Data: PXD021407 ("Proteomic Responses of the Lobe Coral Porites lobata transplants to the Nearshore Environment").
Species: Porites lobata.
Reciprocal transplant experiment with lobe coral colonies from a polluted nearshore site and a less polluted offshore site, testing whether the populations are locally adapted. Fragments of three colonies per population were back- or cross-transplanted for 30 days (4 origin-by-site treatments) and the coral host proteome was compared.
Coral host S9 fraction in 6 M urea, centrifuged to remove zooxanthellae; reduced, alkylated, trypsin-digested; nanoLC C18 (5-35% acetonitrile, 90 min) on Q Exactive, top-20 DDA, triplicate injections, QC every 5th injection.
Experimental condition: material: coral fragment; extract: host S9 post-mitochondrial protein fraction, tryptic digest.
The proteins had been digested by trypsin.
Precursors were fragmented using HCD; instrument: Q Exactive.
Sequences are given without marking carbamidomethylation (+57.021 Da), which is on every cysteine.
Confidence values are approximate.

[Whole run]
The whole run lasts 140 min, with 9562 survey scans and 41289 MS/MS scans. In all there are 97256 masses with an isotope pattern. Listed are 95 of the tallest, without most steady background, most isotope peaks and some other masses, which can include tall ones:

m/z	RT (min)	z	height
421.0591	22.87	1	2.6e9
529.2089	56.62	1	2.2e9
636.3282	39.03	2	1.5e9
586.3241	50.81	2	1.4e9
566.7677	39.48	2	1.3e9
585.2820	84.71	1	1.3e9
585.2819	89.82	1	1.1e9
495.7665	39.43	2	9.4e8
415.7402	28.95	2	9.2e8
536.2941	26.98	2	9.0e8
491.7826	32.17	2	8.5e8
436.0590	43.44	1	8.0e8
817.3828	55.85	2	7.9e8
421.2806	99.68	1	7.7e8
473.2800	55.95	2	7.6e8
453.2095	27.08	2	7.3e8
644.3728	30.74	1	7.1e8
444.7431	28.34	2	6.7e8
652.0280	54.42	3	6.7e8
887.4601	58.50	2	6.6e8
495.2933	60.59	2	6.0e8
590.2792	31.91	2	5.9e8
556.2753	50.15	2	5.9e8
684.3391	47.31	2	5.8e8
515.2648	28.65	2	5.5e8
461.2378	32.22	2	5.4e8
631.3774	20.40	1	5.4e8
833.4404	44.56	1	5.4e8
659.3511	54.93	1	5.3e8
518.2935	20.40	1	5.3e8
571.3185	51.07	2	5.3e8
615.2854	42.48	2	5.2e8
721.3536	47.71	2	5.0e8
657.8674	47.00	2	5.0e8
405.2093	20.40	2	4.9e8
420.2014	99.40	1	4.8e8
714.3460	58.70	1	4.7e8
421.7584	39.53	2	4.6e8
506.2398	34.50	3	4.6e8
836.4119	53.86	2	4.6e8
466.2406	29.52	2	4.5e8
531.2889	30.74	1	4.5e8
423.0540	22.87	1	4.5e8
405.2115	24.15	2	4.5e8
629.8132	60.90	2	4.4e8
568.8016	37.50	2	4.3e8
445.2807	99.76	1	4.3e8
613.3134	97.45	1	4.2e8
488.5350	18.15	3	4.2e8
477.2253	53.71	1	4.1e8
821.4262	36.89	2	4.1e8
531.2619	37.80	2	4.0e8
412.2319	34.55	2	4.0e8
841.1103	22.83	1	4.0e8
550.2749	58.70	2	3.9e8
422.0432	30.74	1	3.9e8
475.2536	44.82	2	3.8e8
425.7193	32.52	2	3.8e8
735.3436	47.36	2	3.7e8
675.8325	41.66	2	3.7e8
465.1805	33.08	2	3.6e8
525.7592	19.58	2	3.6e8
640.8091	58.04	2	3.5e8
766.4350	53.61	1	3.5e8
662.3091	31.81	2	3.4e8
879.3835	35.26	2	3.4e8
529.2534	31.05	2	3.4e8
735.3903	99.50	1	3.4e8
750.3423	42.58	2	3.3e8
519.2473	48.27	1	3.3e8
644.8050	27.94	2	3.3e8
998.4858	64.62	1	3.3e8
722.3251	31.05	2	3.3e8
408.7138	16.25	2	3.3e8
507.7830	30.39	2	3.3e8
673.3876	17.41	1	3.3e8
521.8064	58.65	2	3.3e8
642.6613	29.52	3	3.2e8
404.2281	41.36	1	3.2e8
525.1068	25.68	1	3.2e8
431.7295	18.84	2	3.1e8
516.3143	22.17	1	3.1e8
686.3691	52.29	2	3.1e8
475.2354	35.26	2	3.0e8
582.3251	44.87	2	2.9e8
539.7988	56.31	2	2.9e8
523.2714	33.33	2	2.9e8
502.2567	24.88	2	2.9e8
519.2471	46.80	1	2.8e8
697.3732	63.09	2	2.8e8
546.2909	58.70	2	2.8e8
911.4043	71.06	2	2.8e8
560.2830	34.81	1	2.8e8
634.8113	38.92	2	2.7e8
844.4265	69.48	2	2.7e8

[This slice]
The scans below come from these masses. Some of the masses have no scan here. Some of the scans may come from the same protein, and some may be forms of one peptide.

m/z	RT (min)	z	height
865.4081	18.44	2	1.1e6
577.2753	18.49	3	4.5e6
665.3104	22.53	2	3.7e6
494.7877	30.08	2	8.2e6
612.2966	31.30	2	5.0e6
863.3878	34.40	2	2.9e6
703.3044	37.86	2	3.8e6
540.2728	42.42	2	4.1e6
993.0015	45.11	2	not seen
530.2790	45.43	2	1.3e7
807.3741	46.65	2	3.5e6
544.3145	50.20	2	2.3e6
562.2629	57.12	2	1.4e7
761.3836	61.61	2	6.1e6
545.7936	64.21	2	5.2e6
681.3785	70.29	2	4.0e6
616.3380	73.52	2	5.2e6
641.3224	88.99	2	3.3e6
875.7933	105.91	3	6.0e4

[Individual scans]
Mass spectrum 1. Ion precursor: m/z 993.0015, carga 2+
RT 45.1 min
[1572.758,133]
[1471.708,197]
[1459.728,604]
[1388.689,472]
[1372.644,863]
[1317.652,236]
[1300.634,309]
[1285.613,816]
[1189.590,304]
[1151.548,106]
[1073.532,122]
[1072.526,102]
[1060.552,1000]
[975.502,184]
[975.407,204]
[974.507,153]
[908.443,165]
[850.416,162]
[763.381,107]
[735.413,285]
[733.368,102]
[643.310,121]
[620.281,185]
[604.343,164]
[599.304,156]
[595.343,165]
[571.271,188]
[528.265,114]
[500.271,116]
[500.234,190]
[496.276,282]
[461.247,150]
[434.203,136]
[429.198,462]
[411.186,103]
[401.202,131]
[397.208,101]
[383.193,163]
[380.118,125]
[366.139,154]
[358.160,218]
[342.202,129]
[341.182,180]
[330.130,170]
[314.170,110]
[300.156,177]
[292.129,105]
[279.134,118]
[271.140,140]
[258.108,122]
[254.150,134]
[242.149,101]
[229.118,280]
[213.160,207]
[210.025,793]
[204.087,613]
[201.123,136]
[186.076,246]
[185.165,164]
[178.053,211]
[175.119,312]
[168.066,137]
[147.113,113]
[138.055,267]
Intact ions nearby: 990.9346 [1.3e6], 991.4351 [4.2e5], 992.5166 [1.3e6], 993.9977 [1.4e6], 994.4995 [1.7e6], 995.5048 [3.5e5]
Peptide matches:
1) VLEATVSPDQNELQSAQR (confidence 99%)
From: Importin N-terminal domain-containing protein (PLOB_00033644, A0ABN8NZT5)
Interpreted peaks:
y1 175.12
y4 461.25
y9 1073.53
y11 1285.61
y11 2+ 643.31
y12 1372.64
y13 1471.71
y14 1572.76
b2 213.16
b3 342.20
y9-H2O 2+ 528.27
b5-H2O 496.28
b6-H2O 595.34
a2 185.17
int(LEA) 314.17
int(EATV) 401.20

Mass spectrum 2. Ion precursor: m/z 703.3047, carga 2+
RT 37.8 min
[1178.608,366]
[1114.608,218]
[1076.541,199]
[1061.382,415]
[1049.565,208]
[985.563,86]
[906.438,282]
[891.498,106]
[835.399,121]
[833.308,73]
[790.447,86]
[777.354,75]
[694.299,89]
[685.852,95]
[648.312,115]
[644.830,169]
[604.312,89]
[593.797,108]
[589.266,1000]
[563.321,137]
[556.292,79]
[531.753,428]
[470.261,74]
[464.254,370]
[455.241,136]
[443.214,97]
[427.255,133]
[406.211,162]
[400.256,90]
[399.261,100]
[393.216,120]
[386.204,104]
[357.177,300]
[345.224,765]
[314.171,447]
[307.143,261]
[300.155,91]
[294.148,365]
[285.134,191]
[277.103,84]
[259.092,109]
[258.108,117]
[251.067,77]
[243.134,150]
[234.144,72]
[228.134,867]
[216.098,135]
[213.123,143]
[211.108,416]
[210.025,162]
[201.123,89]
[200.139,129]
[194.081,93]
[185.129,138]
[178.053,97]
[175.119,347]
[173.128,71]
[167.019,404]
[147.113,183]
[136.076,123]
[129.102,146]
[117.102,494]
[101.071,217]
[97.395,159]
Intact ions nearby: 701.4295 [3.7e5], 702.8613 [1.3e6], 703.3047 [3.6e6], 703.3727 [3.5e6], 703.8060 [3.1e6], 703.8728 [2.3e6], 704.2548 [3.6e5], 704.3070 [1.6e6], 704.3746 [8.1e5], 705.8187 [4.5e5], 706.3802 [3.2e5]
Peptide matches:
1) [Acetyl]-ADDREEGMDGIR (confidence 70%)
From: AH domain-containing protein (PLOB_00032919, A0ABN8NYW7), if the peptide is right
Interpreted peaks:
y1 175.12
y3 345.22
y6 648.31
y7 777.35
y9 2+ 531.75
y10 2+ 589.27
b9 1061.38
precursor-H2O 2+ 694.30

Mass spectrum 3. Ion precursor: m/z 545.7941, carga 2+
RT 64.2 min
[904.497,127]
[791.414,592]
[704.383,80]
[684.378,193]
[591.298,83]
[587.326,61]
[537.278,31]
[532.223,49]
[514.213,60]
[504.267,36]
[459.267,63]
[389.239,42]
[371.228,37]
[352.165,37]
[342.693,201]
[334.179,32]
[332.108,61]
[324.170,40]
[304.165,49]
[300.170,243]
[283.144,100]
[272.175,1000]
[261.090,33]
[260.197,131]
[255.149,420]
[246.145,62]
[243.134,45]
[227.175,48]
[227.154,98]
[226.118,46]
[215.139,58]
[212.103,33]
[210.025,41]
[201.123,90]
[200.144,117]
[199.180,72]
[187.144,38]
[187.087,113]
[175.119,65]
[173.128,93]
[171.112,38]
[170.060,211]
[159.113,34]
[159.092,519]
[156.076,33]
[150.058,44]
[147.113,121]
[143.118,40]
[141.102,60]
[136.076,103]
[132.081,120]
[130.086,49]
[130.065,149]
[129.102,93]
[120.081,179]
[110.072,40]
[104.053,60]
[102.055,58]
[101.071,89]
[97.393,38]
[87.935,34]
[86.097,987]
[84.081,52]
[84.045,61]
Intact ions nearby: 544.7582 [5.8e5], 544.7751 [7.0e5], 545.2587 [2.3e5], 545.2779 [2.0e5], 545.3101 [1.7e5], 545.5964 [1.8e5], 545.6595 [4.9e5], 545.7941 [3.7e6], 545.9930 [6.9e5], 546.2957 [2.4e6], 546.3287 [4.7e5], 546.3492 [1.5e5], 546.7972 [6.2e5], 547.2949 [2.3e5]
Peptide matches:
1) WISLSDELK (confidence 99%)
From: Importin N-terminal domain-containing protein (PLOB_00033644, A0ABN8NZT5)
Interpreted peaks:
y1 147.11
y2 260.20
y3 389.24
y4 504.27
y5 591.30
y6 704.38
y7 791.41
y8 904.50
b2 300.17
y1-H2O 129.10
y1-NH3 130.09
y3-H2O 371.23
a2 272.18
precursor-NH3 2+ 537.28
int(IS-CO) 173.13
int(IS) 201.12
int(EL-CO) 215.14
int(EL) 243.13
int(SDE) 332.11
E-H2O immonium 84.05
K-NH3 immonium 84.08
L/I immonium 86.10
E immonium 102.06
W immonium 159.09

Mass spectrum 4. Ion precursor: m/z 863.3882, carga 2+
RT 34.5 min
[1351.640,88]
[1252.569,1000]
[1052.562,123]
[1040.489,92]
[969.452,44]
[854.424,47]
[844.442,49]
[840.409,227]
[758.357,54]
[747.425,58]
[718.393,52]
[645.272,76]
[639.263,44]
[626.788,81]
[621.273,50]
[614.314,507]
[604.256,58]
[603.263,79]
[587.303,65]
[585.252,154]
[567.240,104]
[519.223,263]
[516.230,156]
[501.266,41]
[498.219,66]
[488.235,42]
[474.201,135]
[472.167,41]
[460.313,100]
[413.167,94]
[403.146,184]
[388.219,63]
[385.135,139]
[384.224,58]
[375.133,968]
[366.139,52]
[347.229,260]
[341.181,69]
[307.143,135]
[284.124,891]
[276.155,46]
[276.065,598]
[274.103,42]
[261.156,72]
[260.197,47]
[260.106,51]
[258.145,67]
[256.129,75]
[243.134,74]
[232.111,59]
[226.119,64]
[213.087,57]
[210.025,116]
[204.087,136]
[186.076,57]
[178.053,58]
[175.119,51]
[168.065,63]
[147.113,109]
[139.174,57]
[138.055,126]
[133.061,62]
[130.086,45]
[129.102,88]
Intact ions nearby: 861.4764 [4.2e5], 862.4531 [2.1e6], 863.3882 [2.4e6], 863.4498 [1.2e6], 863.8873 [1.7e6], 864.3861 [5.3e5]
Peptide matches:
1) DCVVPDAEPEP[Oxidation]P[Oxidation]P[Oxidation]QK (confidence 75%)
From: Fibrillar collagen (PLOB_00010126, A0ABN8QVC7), if the peptide is right
Interpreted peaks:
y1 147.11
y3 388.22
y4 501.27
y5 614.31
y7 840.41
y8 969.45
y9 1040.49
y11 1252.57
y11 2+ 626.79
y12 1351.64
b2 276.07
b3 375.13
b4 474.20
y1-H2O 129.10
y1-NH3 130.09
y2-NH3 258.15
int(PD) 213.09
int(CV-CO) 232.11
int(CV) 260.11
int(PDA) 284.12
int(PDAE) 413.17
int(PDAEPE) 639.26

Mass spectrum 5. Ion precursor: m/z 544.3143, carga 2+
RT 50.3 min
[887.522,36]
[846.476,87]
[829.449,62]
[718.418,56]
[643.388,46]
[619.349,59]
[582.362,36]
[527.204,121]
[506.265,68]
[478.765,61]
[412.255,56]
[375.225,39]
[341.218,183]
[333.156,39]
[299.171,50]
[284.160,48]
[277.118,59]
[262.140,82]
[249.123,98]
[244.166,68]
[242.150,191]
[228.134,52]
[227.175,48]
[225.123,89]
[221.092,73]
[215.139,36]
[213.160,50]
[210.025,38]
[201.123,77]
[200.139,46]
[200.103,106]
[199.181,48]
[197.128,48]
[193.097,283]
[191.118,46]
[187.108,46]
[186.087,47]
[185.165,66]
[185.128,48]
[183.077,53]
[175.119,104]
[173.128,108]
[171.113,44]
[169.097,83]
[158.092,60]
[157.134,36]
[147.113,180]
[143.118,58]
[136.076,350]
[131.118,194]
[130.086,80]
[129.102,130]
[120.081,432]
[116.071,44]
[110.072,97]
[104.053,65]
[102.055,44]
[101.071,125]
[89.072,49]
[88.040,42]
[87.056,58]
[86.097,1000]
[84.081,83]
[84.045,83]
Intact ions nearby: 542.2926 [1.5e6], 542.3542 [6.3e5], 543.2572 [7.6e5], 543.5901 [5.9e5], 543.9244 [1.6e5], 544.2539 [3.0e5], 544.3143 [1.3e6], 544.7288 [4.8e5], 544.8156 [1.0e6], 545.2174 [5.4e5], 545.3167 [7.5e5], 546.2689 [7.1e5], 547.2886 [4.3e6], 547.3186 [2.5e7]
Peptide matches:
1) LQQVLMIDK (confidence 99%)
From: Importin N-terminal domain-containing protein (PLOB_00033644, A0ABN8NZT5)
Interpreted peaks:
y1 147.11
y2 262.14
y3 375.23
y4 506.27
y5 619.35
y6 718.42
y7 846.48
b2 242.15
b5 582.36
y1-H2O 129.10
y1-NH3 130.09
y7-NH3 829.45
y8-H2O 2+ 478.77
b2-NH3 225.12
int(QVL) 341.22
Q-NH3 immonium 84.05
K-NH3 immonium 84.08
L/I immonium 86.10
D immonium 88.04
Q immonium 101.07
M immonium 104.05

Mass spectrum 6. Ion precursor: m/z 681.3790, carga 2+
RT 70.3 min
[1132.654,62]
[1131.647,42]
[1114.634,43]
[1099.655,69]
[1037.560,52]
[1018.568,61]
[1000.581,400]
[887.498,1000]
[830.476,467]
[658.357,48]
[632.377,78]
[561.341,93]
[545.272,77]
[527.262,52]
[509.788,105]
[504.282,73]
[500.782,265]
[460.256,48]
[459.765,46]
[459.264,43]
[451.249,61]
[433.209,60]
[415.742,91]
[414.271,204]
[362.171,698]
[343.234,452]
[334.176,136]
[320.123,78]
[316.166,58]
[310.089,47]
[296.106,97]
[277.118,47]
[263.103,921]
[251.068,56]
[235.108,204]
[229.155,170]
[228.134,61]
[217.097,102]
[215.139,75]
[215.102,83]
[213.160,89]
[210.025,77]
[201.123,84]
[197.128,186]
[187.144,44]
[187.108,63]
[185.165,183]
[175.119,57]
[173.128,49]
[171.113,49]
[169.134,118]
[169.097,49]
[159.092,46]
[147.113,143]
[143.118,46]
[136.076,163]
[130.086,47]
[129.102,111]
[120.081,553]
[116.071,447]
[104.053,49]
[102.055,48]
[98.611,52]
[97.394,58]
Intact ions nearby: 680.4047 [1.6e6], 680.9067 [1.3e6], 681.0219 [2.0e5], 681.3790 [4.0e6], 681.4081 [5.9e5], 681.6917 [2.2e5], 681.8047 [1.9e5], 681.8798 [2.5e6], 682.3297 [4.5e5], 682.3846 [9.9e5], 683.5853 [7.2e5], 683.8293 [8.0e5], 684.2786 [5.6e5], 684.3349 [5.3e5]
Peptide matches:
1) FDVLGPTAFAPVK (confidence 99%)
From: Glycolipid transfer protein domain-containing protein (PLOB_00002481, A0ABN8Q5Z0)
Interpreted peaks:
y1 147.11
y3 343.23
y4 414.27
y5 561.34
y6 632.38
y8 830.48
y8 2+ 415.74
y9 887.50
y10 1000.58
y11 1099.66
b2 263.10
b3 362.17
y1-H2O 129.10
y1-NH3 130.09
y2-NH3 229.16
a2 235.11
a3 334.18
int(LG-CO) 143.12
int(AP) 169.10
int(PV-CO) 169.13
int(LG) 171.11
int(VL-CO) 185.17
int(DV-CO) 187.11
int(PV) 197.13
int(VL) 213.16
int(DV) 215.10
int(FAP) 316.17
F immonium 120.08

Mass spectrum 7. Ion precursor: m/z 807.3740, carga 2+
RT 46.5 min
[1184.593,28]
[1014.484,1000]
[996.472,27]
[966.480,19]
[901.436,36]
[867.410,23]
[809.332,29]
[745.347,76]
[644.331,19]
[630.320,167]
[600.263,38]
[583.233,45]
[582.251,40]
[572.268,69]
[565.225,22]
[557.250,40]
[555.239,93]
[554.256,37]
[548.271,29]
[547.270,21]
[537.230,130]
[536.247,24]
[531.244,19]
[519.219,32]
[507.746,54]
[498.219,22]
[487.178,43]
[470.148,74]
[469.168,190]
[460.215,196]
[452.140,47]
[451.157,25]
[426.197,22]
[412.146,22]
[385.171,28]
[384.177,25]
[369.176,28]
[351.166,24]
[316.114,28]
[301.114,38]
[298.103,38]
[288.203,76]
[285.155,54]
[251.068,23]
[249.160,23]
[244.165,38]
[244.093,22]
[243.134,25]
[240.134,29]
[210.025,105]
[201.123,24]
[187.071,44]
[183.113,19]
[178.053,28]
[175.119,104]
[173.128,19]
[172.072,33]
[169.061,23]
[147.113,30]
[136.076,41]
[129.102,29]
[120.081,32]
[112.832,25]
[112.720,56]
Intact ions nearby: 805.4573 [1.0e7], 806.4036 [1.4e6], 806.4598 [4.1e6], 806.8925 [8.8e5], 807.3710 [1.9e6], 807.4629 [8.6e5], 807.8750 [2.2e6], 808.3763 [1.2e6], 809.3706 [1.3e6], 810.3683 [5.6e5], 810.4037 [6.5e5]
Peptide matches:
1) EGENGIP[Oxidation]GVDGLP[Oxidation]GDR (confidence 75%)
From: Fibrillar collagen (PLOB_00010126, A0ABN8QVC7), if the peptide is right
Interpreted peaks:
y1 175.12
y4 460.22
y6 630.32
y7 745.35
y9 901.44
y10 1014.48
y10 2+ 507.75
y12 1184.59
b2 187.07
b3 316.11
b5 487.18
b6 600.26
y10-H2O 996.47
b2-H2O 169.06
b3-H2O 298.10
b4-H2O 412.15
b5-H2O 469.17
b5-NH3 470.15
b6-H2O 582.25
b6-NH3 583.23
a6 572.27
int(NG) 172.07
int(EN) 244.09
int(NGI) 285.16
int(GEN) 301.11
int(P[Oxidation]GVD) 385.17

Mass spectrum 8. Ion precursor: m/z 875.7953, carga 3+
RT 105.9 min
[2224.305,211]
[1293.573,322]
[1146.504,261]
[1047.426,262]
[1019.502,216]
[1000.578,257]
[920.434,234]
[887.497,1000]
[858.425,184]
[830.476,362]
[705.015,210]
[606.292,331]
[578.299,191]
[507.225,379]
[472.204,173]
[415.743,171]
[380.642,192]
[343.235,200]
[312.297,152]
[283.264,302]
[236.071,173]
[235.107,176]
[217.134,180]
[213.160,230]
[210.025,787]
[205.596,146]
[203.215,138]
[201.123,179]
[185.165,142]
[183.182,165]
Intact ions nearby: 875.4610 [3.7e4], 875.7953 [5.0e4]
Peptide matches:
1) SFLDAASEVVPFFDVLGPTAFAPVK with an M+1 precursor (confidence 90%)
From: Glycolipid transfer protein domain-containing protein (PLOB_00002481, A0ABN8Q5Z0)
Interpreted peaks:
y3 343.24
y8 830.48
y8 2+ 415.74
y9 887.50
y10 1000.58
b2 235.11
b9 920.43
b10 1019.50
int(PFFD) 507.23
int(PFFDV) 606.29

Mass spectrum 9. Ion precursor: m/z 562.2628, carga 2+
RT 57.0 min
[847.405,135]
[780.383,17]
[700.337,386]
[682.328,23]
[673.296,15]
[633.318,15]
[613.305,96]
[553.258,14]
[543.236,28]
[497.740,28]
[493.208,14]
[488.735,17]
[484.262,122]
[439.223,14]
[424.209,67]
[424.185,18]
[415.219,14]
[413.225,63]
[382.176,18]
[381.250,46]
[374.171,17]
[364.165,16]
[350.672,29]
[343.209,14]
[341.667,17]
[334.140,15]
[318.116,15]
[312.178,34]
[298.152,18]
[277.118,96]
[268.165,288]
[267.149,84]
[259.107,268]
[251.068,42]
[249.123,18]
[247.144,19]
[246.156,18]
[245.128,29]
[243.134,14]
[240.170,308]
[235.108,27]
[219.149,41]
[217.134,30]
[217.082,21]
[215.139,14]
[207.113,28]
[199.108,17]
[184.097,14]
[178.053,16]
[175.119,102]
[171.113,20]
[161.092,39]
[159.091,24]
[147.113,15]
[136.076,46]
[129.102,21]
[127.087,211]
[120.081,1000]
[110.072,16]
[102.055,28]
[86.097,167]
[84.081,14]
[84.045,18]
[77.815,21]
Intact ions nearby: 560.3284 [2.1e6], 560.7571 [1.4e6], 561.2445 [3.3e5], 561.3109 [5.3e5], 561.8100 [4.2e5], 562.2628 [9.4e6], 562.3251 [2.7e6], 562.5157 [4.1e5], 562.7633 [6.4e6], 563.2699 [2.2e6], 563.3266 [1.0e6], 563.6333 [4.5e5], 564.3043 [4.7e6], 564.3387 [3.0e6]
Peptide matches:
1) [Acetyl]-SFFSEATHR (confidence 99%)
From: Glycolipid transfer protein domain-containing protein (PLOB_00002481, A0ABN8Q5Z0)
Interpreted peaks:
y1 175.12
y2 312.18
y3 413.23
y4 484.26
y5 613.31
y6 700.34
y6 2+ 350.67
y7 847.41
y7 2+ 424.21
y8 2+ 497.74
b2 277.12
b3 424.19
y5-H2O 2+ 298.15
y6-H2O 682.33
y6-H2O 2+ 341.67
y8-H2O 2+ 488.74
b2-H2O 259.11
b4-H2O 493.21
a1 102.06
a2 249.12
precursor-H2O 2+ 553.26
int(FS-CO) 207.11
int(SE) 217.08
int(FS) 235.11
int(FFS-H2O) 364.17
int(FFS) 382.18
E-H2O immonium 84.05
H immonium 110.07
F immonium 120.08

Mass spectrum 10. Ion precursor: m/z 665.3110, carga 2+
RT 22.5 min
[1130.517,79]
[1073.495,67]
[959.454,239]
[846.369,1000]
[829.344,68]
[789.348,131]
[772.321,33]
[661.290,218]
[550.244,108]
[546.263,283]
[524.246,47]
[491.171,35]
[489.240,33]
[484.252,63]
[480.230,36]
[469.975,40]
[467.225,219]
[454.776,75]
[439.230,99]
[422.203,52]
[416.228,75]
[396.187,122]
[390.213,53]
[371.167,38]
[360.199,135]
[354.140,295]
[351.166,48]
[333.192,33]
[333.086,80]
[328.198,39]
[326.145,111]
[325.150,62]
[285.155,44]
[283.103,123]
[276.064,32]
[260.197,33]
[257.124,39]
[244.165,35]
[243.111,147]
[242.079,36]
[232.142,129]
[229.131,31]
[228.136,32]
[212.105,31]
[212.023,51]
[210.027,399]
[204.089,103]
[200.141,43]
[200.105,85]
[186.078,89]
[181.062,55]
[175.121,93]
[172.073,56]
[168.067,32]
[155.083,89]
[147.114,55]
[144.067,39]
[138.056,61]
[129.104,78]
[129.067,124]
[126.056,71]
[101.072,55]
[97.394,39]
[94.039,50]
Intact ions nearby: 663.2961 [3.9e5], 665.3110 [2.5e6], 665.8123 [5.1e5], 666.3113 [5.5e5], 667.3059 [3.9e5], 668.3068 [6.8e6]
Peptide matches:
1) GAAGNLGQDGEQGR (confidence 99%)
From: Fibrillar collagen (PLOB_00010126, A0ABN8QVC7)
Interpreted peaks:
y1 175.12
y2 232.14
y3 360.20
y4 489.24
y5 546.26
y6 661.29
y7 789.35
y8 846.37
y9 959.45
y9 2+ 480.23
y10 1073.50
y11 1130.52
b2 129.07
b3 200.11
b4 257.12
b5 371.17
b6 484.25
y7-NH3 772.32
y8-NH3 829.34
b5-NH3 354.14
b6-NH3 467.23
b7-NH3 524.25
a2 101.07
a4 229.13
int(GN) 172.07
int(NL-CO) 200.14
int(NL) 228.14
int(AGN) 243.11
int(GNL) 285.16

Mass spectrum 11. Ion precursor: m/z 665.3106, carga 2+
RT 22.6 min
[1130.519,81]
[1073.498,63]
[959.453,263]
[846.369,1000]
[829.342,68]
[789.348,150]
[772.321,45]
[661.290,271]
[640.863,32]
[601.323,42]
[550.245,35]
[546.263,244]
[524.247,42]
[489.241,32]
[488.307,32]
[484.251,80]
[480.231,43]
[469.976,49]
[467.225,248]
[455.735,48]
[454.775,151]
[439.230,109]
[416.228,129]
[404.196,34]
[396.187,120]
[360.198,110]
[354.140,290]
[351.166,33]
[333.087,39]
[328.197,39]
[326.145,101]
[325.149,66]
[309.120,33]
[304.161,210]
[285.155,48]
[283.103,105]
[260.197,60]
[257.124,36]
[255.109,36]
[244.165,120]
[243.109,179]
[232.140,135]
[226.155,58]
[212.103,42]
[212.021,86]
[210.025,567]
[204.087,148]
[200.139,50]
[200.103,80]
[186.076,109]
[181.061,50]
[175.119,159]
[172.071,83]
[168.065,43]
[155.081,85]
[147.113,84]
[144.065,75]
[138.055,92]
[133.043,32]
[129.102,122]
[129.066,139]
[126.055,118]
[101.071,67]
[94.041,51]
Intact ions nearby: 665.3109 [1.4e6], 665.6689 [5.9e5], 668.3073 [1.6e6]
Same precursor as scan 10 and at about the same time. Shared peaks include that scan's y5, y6, y7, y8, y9, y9 2+, y10 and y11.
Peptide matches:
1) GAAGNLGQDGEQGR (confidence 99%)
From: Fibrillar collagen (PLOB_00010126, A0ABN8QVC7)
Interpreted peaks:
y1 175.12
y2 232.14
y3 360.20
y4 489.24
y5 546.26
y6 661.29
y7 789.35
y8 846.37
y9 959.45
y9 2+ 480.23
y10 1073.50
y11 1130.52
b2 129.07
b3 200.10
b4 257.12
b6 484.25
y7-NH3 772.32
y8-NH3 829.34
b5-NH3 354.14
b6-NH3 467.23
b7-NH3 524.25
a2 101.07
int(GN) 172.07
int(AGN) 243.11
int(GNL) 285.16

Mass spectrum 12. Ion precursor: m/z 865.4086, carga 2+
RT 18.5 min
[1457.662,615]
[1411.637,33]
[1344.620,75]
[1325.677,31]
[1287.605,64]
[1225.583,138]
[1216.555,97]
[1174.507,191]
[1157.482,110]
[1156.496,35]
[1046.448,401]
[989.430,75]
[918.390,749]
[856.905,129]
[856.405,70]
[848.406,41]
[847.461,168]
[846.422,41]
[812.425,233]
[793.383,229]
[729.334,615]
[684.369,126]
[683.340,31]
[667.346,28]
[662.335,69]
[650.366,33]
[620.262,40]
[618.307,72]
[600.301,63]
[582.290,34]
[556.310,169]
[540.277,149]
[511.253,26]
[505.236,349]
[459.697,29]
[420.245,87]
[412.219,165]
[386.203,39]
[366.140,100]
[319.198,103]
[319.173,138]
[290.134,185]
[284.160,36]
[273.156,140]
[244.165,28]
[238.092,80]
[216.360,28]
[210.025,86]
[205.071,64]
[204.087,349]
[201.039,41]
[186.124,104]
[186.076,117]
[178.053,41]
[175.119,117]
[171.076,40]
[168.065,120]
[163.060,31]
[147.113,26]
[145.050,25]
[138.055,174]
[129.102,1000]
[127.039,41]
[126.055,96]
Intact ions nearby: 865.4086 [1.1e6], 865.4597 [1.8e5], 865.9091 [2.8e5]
Peptide matches:
1) SGKP[Oxidation]GLQGAP[Oxidation]GQDGESGR (confidence 75%)
From: Fibrillar collagen (PLOB_00010126, A0ABN8QVC7), if the peptide is right
Interpreted peaks:
y1 175.12
y3 319.17
y5 505.24
y6 620.26
y9 918.39
y9 2+ 459.70
y10 989.43
y11 1046.45
y12 1174.51
y14 1344.62
y15 1457.66
y15 2+ 729.33
y16 2+ 793.38
b3 273.16
b4 386.20
b6 556.31
b7 684.37
b9 812.43
b13 1225.58
b15 1411.64
y12-H2O 1156.50
y12-NH3 1157.48
b7-NH3 667.35
precursor-H2O 2+ 856.41
int(P[Oxidation]G) 171.08
int(GK) 186.12
int(P[Oxidation]GL) 284.16
int(P[Oxidation]GLQ) 412.22
int(P[Oxidation]GLQGA) 540.28
precursor-H2O 2+ M+1 856.91

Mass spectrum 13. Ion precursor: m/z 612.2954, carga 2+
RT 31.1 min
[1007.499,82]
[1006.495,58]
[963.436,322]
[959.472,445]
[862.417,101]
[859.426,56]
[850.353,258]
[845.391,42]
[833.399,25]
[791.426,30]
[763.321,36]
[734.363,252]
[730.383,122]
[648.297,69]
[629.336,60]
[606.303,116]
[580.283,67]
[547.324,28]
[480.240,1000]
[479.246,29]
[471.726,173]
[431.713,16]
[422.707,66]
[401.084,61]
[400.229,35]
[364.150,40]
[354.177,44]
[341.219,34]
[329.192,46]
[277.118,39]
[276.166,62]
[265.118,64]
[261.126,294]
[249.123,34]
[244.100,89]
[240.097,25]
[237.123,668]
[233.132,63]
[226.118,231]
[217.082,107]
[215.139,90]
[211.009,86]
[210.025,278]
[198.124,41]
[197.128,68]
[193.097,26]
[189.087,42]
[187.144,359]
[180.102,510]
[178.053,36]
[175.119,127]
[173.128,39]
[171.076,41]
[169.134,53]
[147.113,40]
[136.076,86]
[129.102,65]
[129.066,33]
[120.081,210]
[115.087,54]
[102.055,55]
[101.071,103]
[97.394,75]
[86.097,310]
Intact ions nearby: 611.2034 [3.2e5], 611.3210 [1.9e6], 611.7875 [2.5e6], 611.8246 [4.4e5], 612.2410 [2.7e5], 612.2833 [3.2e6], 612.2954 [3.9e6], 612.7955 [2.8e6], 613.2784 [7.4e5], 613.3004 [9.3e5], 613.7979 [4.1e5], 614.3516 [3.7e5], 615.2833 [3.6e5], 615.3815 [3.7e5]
Peptide matches:
1) TDFETTQAGPR with an M+1 precursor (confidence 80%)
From: AH domain-containing protein (PLOB_00032919, A0ABN8NYW7), if the peptide is right
Interpreted peaks:
y1 175.12
y3 329.19
y4 400.23
y6 629.34
y7 730.38
y8 859.43
y9 1006.50
b2 217.08
b3 364.15
a2 189.09
Q immonium 101.07
E immonium 102.06
F immonium 120.08
y9 M+1 1007.50

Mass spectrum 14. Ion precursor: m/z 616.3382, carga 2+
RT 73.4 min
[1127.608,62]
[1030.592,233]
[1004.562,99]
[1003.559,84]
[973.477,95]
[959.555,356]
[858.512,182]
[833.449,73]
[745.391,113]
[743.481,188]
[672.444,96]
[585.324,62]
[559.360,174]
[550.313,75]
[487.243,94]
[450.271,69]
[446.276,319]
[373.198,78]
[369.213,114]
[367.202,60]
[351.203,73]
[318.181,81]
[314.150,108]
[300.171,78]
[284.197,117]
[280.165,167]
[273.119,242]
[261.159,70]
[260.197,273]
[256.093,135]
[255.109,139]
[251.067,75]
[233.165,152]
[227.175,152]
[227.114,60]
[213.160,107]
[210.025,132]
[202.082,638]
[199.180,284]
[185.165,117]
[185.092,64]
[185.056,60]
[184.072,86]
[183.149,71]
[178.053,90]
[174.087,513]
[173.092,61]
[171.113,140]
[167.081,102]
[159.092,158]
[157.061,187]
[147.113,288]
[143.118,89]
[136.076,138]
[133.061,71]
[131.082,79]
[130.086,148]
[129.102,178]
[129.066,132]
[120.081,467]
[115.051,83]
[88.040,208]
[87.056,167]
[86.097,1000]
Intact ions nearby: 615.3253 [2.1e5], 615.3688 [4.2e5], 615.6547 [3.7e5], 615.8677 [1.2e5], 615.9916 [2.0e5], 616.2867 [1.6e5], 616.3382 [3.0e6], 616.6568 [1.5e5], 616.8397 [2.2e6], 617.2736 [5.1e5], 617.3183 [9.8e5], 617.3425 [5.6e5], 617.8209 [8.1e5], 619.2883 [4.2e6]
Peptide matches:
1) NSATDALLWLK (confidence 99%)
From: Glycolipid transfer protein domain-containing protein (PLOB_00002481, A0ABN8Q5Z0)
Interpreted peaks:
y1 147.11
y2 260.20
y3 446.28
y4 559.36
y5 672.44
y6 743.48
y7 858.51
y8 959.56
y9 1030.59
b2 202.08
b3 273.12
y1-H2O 129.10
y1-NH3 130.09
y10-H2O 2+ 550.31
b2-H2O 184.07
b2-NH3 185.06
b3-H2O 255.11
b3-NH3 256.09
a1 87.06
a2 174.09
int(AT) 173.09
int(LL-CO) 199.18
int(LL) 227.18
int(LW) 300.17
L/I immonium 86.10
D immonium 88.04
W immonium 159.09

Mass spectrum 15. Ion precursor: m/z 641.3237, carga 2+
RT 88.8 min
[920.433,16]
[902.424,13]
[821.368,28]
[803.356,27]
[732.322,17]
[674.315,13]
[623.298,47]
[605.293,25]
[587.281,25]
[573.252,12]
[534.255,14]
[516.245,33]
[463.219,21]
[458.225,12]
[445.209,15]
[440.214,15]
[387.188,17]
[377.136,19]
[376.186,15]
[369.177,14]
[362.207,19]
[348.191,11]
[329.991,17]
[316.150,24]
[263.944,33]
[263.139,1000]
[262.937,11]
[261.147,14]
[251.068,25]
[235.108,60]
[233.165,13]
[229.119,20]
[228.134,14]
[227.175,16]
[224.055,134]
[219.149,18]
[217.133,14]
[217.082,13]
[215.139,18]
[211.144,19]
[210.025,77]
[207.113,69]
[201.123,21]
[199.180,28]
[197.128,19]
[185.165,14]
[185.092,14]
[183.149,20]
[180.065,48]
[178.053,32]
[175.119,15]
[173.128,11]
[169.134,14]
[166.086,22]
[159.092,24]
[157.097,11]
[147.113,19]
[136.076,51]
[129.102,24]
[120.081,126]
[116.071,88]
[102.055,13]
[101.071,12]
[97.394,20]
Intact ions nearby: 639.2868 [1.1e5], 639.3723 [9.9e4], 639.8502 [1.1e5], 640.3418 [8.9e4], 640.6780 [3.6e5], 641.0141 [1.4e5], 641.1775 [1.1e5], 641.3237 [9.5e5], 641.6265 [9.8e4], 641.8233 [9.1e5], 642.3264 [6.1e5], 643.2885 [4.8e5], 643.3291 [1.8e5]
Peptide matches:
1) SFLDAASEVVPF (confidence 99%)
From: Glycolipid transfer protein domain-containing protein (PLOB_00002481, A0ABN8Q5Z0)
Interpreted peaks:
y1 166.09
y2 263.14
y3 362.21
b2 235.11
b3 348.19
b4 463.22
b5 534.26
b6 605.29
b8 821.37
b9 920.43
b4-H2O 445.21
b5-H2O 516.25
b6-H2O 587.28
b7-H2O 674.32
b8-H2O 803.36
b9-H2O 902.42
a2 207.11
int(VP-CO) 169.13
int(VP) 197.13
int(LD-CO) 201.12
int(SE) 217.08
int(LD) 229.12
int(SEV) 316.15
int(FLD) 376.19
int(ASEV) 387.19
E immonium 102.06
F immonium 120.08

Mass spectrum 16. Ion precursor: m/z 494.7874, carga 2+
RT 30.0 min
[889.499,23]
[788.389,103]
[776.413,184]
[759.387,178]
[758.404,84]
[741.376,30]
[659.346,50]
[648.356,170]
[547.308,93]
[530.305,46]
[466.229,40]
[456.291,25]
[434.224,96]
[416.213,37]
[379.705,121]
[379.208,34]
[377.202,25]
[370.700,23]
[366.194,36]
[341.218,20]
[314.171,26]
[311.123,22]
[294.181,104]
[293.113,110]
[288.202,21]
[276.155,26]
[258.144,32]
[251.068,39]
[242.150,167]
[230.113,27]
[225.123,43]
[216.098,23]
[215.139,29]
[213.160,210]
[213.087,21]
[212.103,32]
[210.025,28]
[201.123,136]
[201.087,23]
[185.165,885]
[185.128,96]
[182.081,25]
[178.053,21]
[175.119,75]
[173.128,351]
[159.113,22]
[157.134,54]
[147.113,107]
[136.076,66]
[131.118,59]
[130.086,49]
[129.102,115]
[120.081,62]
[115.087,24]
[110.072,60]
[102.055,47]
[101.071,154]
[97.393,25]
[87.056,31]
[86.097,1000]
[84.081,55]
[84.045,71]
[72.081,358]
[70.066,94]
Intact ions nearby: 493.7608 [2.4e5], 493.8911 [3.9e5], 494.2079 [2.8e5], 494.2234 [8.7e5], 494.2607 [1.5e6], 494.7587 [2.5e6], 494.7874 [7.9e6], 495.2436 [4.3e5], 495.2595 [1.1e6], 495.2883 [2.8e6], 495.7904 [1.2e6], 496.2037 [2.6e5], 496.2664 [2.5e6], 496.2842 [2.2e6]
Peptide matches:
1) VIQTLGTEK (confidence 99%)
From: Importin N-terminal domain-containing protein (PLOB_00033644, A0ABN8NZT5)
Interpreted peaks:
y1 147.11
y2 276.16
y3 377.20
y4 434.22
y5 547.31
y6 648.36
y7 776.41
y8 889.50
b2 213.16
b3 341.22
y1-H2O 129.10
y1-NH3 130.09
y2-H2O 258.14
y4-H2O 416.21
y7-H2O 758.40
y7-NH3 759.39
y7-H2O 2+ 379.71
a2 185.17
int(QT-H2O) 212.10
int(TL) 215.14
int(QT) 230.11
int(IQ) 242.15
V immonium 72.08
E-H2O immonium 84.05
K-NH3 immonium 84.08
L/I immonium 86.10
Q immonium 101.07
E immonium 102.06

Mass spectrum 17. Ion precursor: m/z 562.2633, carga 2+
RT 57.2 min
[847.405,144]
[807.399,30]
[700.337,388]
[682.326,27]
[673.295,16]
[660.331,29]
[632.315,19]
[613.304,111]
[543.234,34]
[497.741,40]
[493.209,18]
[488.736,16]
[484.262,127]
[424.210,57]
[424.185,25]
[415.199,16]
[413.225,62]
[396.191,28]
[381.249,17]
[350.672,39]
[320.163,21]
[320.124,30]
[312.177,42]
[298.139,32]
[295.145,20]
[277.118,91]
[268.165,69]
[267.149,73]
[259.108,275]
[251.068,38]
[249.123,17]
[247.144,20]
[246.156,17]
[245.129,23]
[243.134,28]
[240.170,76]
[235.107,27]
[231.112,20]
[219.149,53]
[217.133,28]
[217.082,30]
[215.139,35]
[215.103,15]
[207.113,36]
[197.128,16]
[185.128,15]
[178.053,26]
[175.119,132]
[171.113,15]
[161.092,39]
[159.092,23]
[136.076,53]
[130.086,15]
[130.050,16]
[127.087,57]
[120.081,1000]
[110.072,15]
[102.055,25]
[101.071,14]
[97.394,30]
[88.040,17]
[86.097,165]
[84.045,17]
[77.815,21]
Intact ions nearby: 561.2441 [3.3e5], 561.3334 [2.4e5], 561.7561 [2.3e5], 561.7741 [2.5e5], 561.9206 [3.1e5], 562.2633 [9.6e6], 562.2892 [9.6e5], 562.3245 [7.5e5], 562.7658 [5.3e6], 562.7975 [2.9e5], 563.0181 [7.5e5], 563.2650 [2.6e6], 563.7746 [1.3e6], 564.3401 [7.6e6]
Same precursor as scan 9 and at about the same time. Shared peaks include scan 9's y3, y4, y5, y6, y6 2+, y7, y7 2+ and y8 2+.
Peptide matches:
1) [Acetyl]-SFFSEATHR (confidence 99%)
From: Glycolipid transfer protein domain-containing protein (PLOB_00002481, A0ABN8Q5Z0)
Interpreted peaks:
y1 175.12
y2 312.18
y3 413.23
y4 484.26
y5 613.30
y6 700.34
y6 2+ 350.67
y7 847.41
y7 2+ 424.21
y8 2+ 497.74
b1 130.05
b2 277.12
b3 424.19
y6-H2O 682.33
y7-H2O 2+ 415.20
y8-H2O 2+ 488.74
b2-H2O 259.11
b4-H2O 493.21
a1 102.06
a2 249.12
a3 396.19
int(FS-CO) 207.11
int(SE) 217.08
int(FS) 235.11
int(FF-CO) 267.15
int(FF) 295.15
E-H2O immonium 84.05
H immonium 110.07
F immonium 120.08

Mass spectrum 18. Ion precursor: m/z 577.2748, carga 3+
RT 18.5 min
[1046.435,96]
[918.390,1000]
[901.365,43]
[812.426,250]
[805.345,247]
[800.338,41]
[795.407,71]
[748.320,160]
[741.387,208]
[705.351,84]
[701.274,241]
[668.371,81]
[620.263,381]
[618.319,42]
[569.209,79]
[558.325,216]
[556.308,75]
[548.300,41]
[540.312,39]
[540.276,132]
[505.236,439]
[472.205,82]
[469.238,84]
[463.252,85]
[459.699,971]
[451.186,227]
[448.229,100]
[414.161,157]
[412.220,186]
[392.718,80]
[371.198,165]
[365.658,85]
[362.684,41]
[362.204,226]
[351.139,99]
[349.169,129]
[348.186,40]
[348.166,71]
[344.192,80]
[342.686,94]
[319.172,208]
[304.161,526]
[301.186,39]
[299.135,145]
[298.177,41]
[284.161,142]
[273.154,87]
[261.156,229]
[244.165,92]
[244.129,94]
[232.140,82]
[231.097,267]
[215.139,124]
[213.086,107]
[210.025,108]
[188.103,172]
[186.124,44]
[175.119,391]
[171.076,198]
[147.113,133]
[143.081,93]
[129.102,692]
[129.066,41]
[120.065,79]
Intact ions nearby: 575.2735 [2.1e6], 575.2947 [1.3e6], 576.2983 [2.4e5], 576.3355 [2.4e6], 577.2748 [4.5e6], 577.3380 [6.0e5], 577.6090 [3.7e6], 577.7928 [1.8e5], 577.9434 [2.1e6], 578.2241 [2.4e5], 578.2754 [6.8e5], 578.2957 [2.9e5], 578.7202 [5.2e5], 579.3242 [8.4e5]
Peptide matches:
1) SGKP[Oxidation]GLQGAP[Oxidation]GQDGESGR (confidence 70%)
From: Fibrillar collagen (PLOB_00010126, A0ABN8QVC7), if the peptide is right
Interpreted peaks:
y1 175.12
y2 232.14
y3 319.17
y5 505.24
y6 620.26
y7 748.32
y8 805.35
y9 918.39
y9 2+ 459.70
b3 273.15
b6 556.31
b7 2+ 342.69
b8 741.39
b8 2+ 371.20
b9 812.43
y7-H2O 2+ 365.66
y9-NH3 901.37
y9-NH3 2+ 451.19
b8-NH3 2+ 362.68
int(GA) 129.07
int(P[Oxidation]G-CO) 143.08
int(P[Oxidation]G) 171.08
int(GK) 186.12
int(P[Oxidation]GL) 284.16
int(P[Oxidation]GQ) 299.14
int(P[Oxidation]GLQ) 412.22
int(P[Oxidation]GQD) 414.16
int(P[Oxidation]GLQG) 469.24
int(P[Oxidation]GLQGA) 540.28

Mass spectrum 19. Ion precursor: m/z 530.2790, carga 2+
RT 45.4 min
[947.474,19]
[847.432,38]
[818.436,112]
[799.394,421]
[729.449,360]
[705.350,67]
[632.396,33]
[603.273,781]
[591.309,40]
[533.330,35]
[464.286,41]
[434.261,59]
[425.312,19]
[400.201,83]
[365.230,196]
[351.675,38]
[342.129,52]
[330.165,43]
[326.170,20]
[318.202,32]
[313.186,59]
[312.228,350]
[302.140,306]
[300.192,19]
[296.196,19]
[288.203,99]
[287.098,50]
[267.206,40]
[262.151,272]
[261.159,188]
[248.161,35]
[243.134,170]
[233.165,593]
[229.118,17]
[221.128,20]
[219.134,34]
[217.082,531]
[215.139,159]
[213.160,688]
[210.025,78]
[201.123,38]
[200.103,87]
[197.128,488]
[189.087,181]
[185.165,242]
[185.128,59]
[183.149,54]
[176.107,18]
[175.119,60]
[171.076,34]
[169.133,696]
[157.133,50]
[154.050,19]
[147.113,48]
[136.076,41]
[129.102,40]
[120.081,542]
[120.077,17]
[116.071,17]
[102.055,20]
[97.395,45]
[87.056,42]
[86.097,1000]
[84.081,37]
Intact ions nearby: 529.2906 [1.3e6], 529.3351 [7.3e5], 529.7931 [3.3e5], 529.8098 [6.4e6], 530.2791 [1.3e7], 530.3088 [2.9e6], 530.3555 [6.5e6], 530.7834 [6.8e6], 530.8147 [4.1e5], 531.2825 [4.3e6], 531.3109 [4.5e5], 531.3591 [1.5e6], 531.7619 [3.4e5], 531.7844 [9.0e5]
Peptide matches:
1) FLPVPEDSR (confidence 95%)
From: Glycolipid transfer protein domain-containing protein (PLOB_00002481, A0ABN8Q5Z0)
Interpreted peaks:
y1 175.12
y2 262.15
y5 603.27
y5 2+ 302.14
y6 2+ 351.68
y7 799.39
y7 2+ 400.20
b2 261.16
a2 233.17
int(PV-CO) 169.13
int(PV) 197.13
int(VPE) 326.17
int(PED) 342.13
L/I immonium 86.10
E immonium 102.06
F immonium 120.08
Another precursor seems to contribute: SEIPVVSVTK [z=2] - y1 147.11, b2 217.08, y2 248.16, b3 330.17, y4 434.26, y5 533.33, y6 632.40, y7 729.45

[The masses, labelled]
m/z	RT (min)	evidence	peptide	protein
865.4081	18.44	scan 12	SGKP[Oxidation]GLQGAP[Oxidation]GQDGESGR (uncertain)	Fibrillar collagen (A0ABN8QVC7), if the peptide is right
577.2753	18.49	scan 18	SGKP[Oxidation]GLQGAP[Oxidation]GQDGESGR (uncertain)	Fibrillar collagen (A0ABN8QVC7), if the peptide is right
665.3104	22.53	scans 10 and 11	GAAGNLGQDGEQGR	Fibrillar collagen (A0ABN8QVC7)
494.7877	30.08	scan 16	VIQTLGTEK	Importin N-terminal domain-containing protein (A0ABN8NZT5)
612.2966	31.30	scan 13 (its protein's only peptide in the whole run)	TDFETTQAGPR with an M+1 precursor (uncertain)	AH domain-containing protein (A0ABN8NYW7), if the peptide is right (rests on one peptide)
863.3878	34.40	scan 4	DCVVPDAEPEP[Oxidation]P[Oxidation]P[Oxidation]QK (uncertain)	Fibrillar collagen (A0ABN8QVC7), if the peptide is right
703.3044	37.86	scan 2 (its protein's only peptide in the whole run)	[Acetyl]-ADDREEGMDGIR (uncertain)	AH domain-containing protein (A0ABN8NYW7), if the peptide is right (rests on one peptide)
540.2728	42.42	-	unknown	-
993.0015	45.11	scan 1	VLEATVSPDQNELQSAQR	Importin N-terminal domain-containing protein (A0ABN8NZT5)
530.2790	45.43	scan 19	FLPVPEDSR	Glycolipid transfer protein domain-containing protein (A0ABN8Q5Z0)
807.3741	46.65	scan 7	EGENGIP[Oxidation]GVDGLP[Oxidation]GDR (uncertain)	Fibrillar collagen (A0ABN8QVC7), if the peptide is right
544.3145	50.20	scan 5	LQQVLMIDK	Importin N-terminal domain-containing protein (A0ABN8NZT5)
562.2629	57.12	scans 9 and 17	[Acetyl]-SFFSEATHR	Glycolipid transfer protein domain-containing protein (A0ABN8Q5Z0)
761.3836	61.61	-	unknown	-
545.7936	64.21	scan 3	WISLSDELK	Importin N-terminal domain-containing protein (A0ABN8NZT5)
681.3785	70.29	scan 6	FDVLGPTAFAPVK	Glycolipid transfer protein domain-containing protein (A0ABN8Q5Z0)
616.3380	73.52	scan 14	NSATDALLWLK	Glycolipid transfer protein domain-containing protein (A0ABN8Q5Z0)
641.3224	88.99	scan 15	SFLDAASEVVPF	Glycolipid transfer protein domain-containing protein (A0ABN8Q5Z0)
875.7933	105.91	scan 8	SFLDAASEVVPFFDVLGPTAFAPVK with an M+1 precursor	Glycolipid transfer protein domain-containing protein (A0ABN8Q5Z0)

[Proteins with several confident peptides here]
- Scans 1, 3, 5 and 16: 4 peptides of Importin N-terminal domain-containing protein (PLOB_00033644, A0ABN8NZT5). These scans cover residues 6-23, 80-88, 95-103 and 557-565 of its 880 residues.
- Scans 6, 8, 9, 14, 15, 17 and 19: 6 peptides of Glycolipid transfer protein domain-containing protein (PLOB_00002481, A0ABN8Q5Z0). These scans cover residues 2-19, 24-48 and 89-99 of its 203 residues.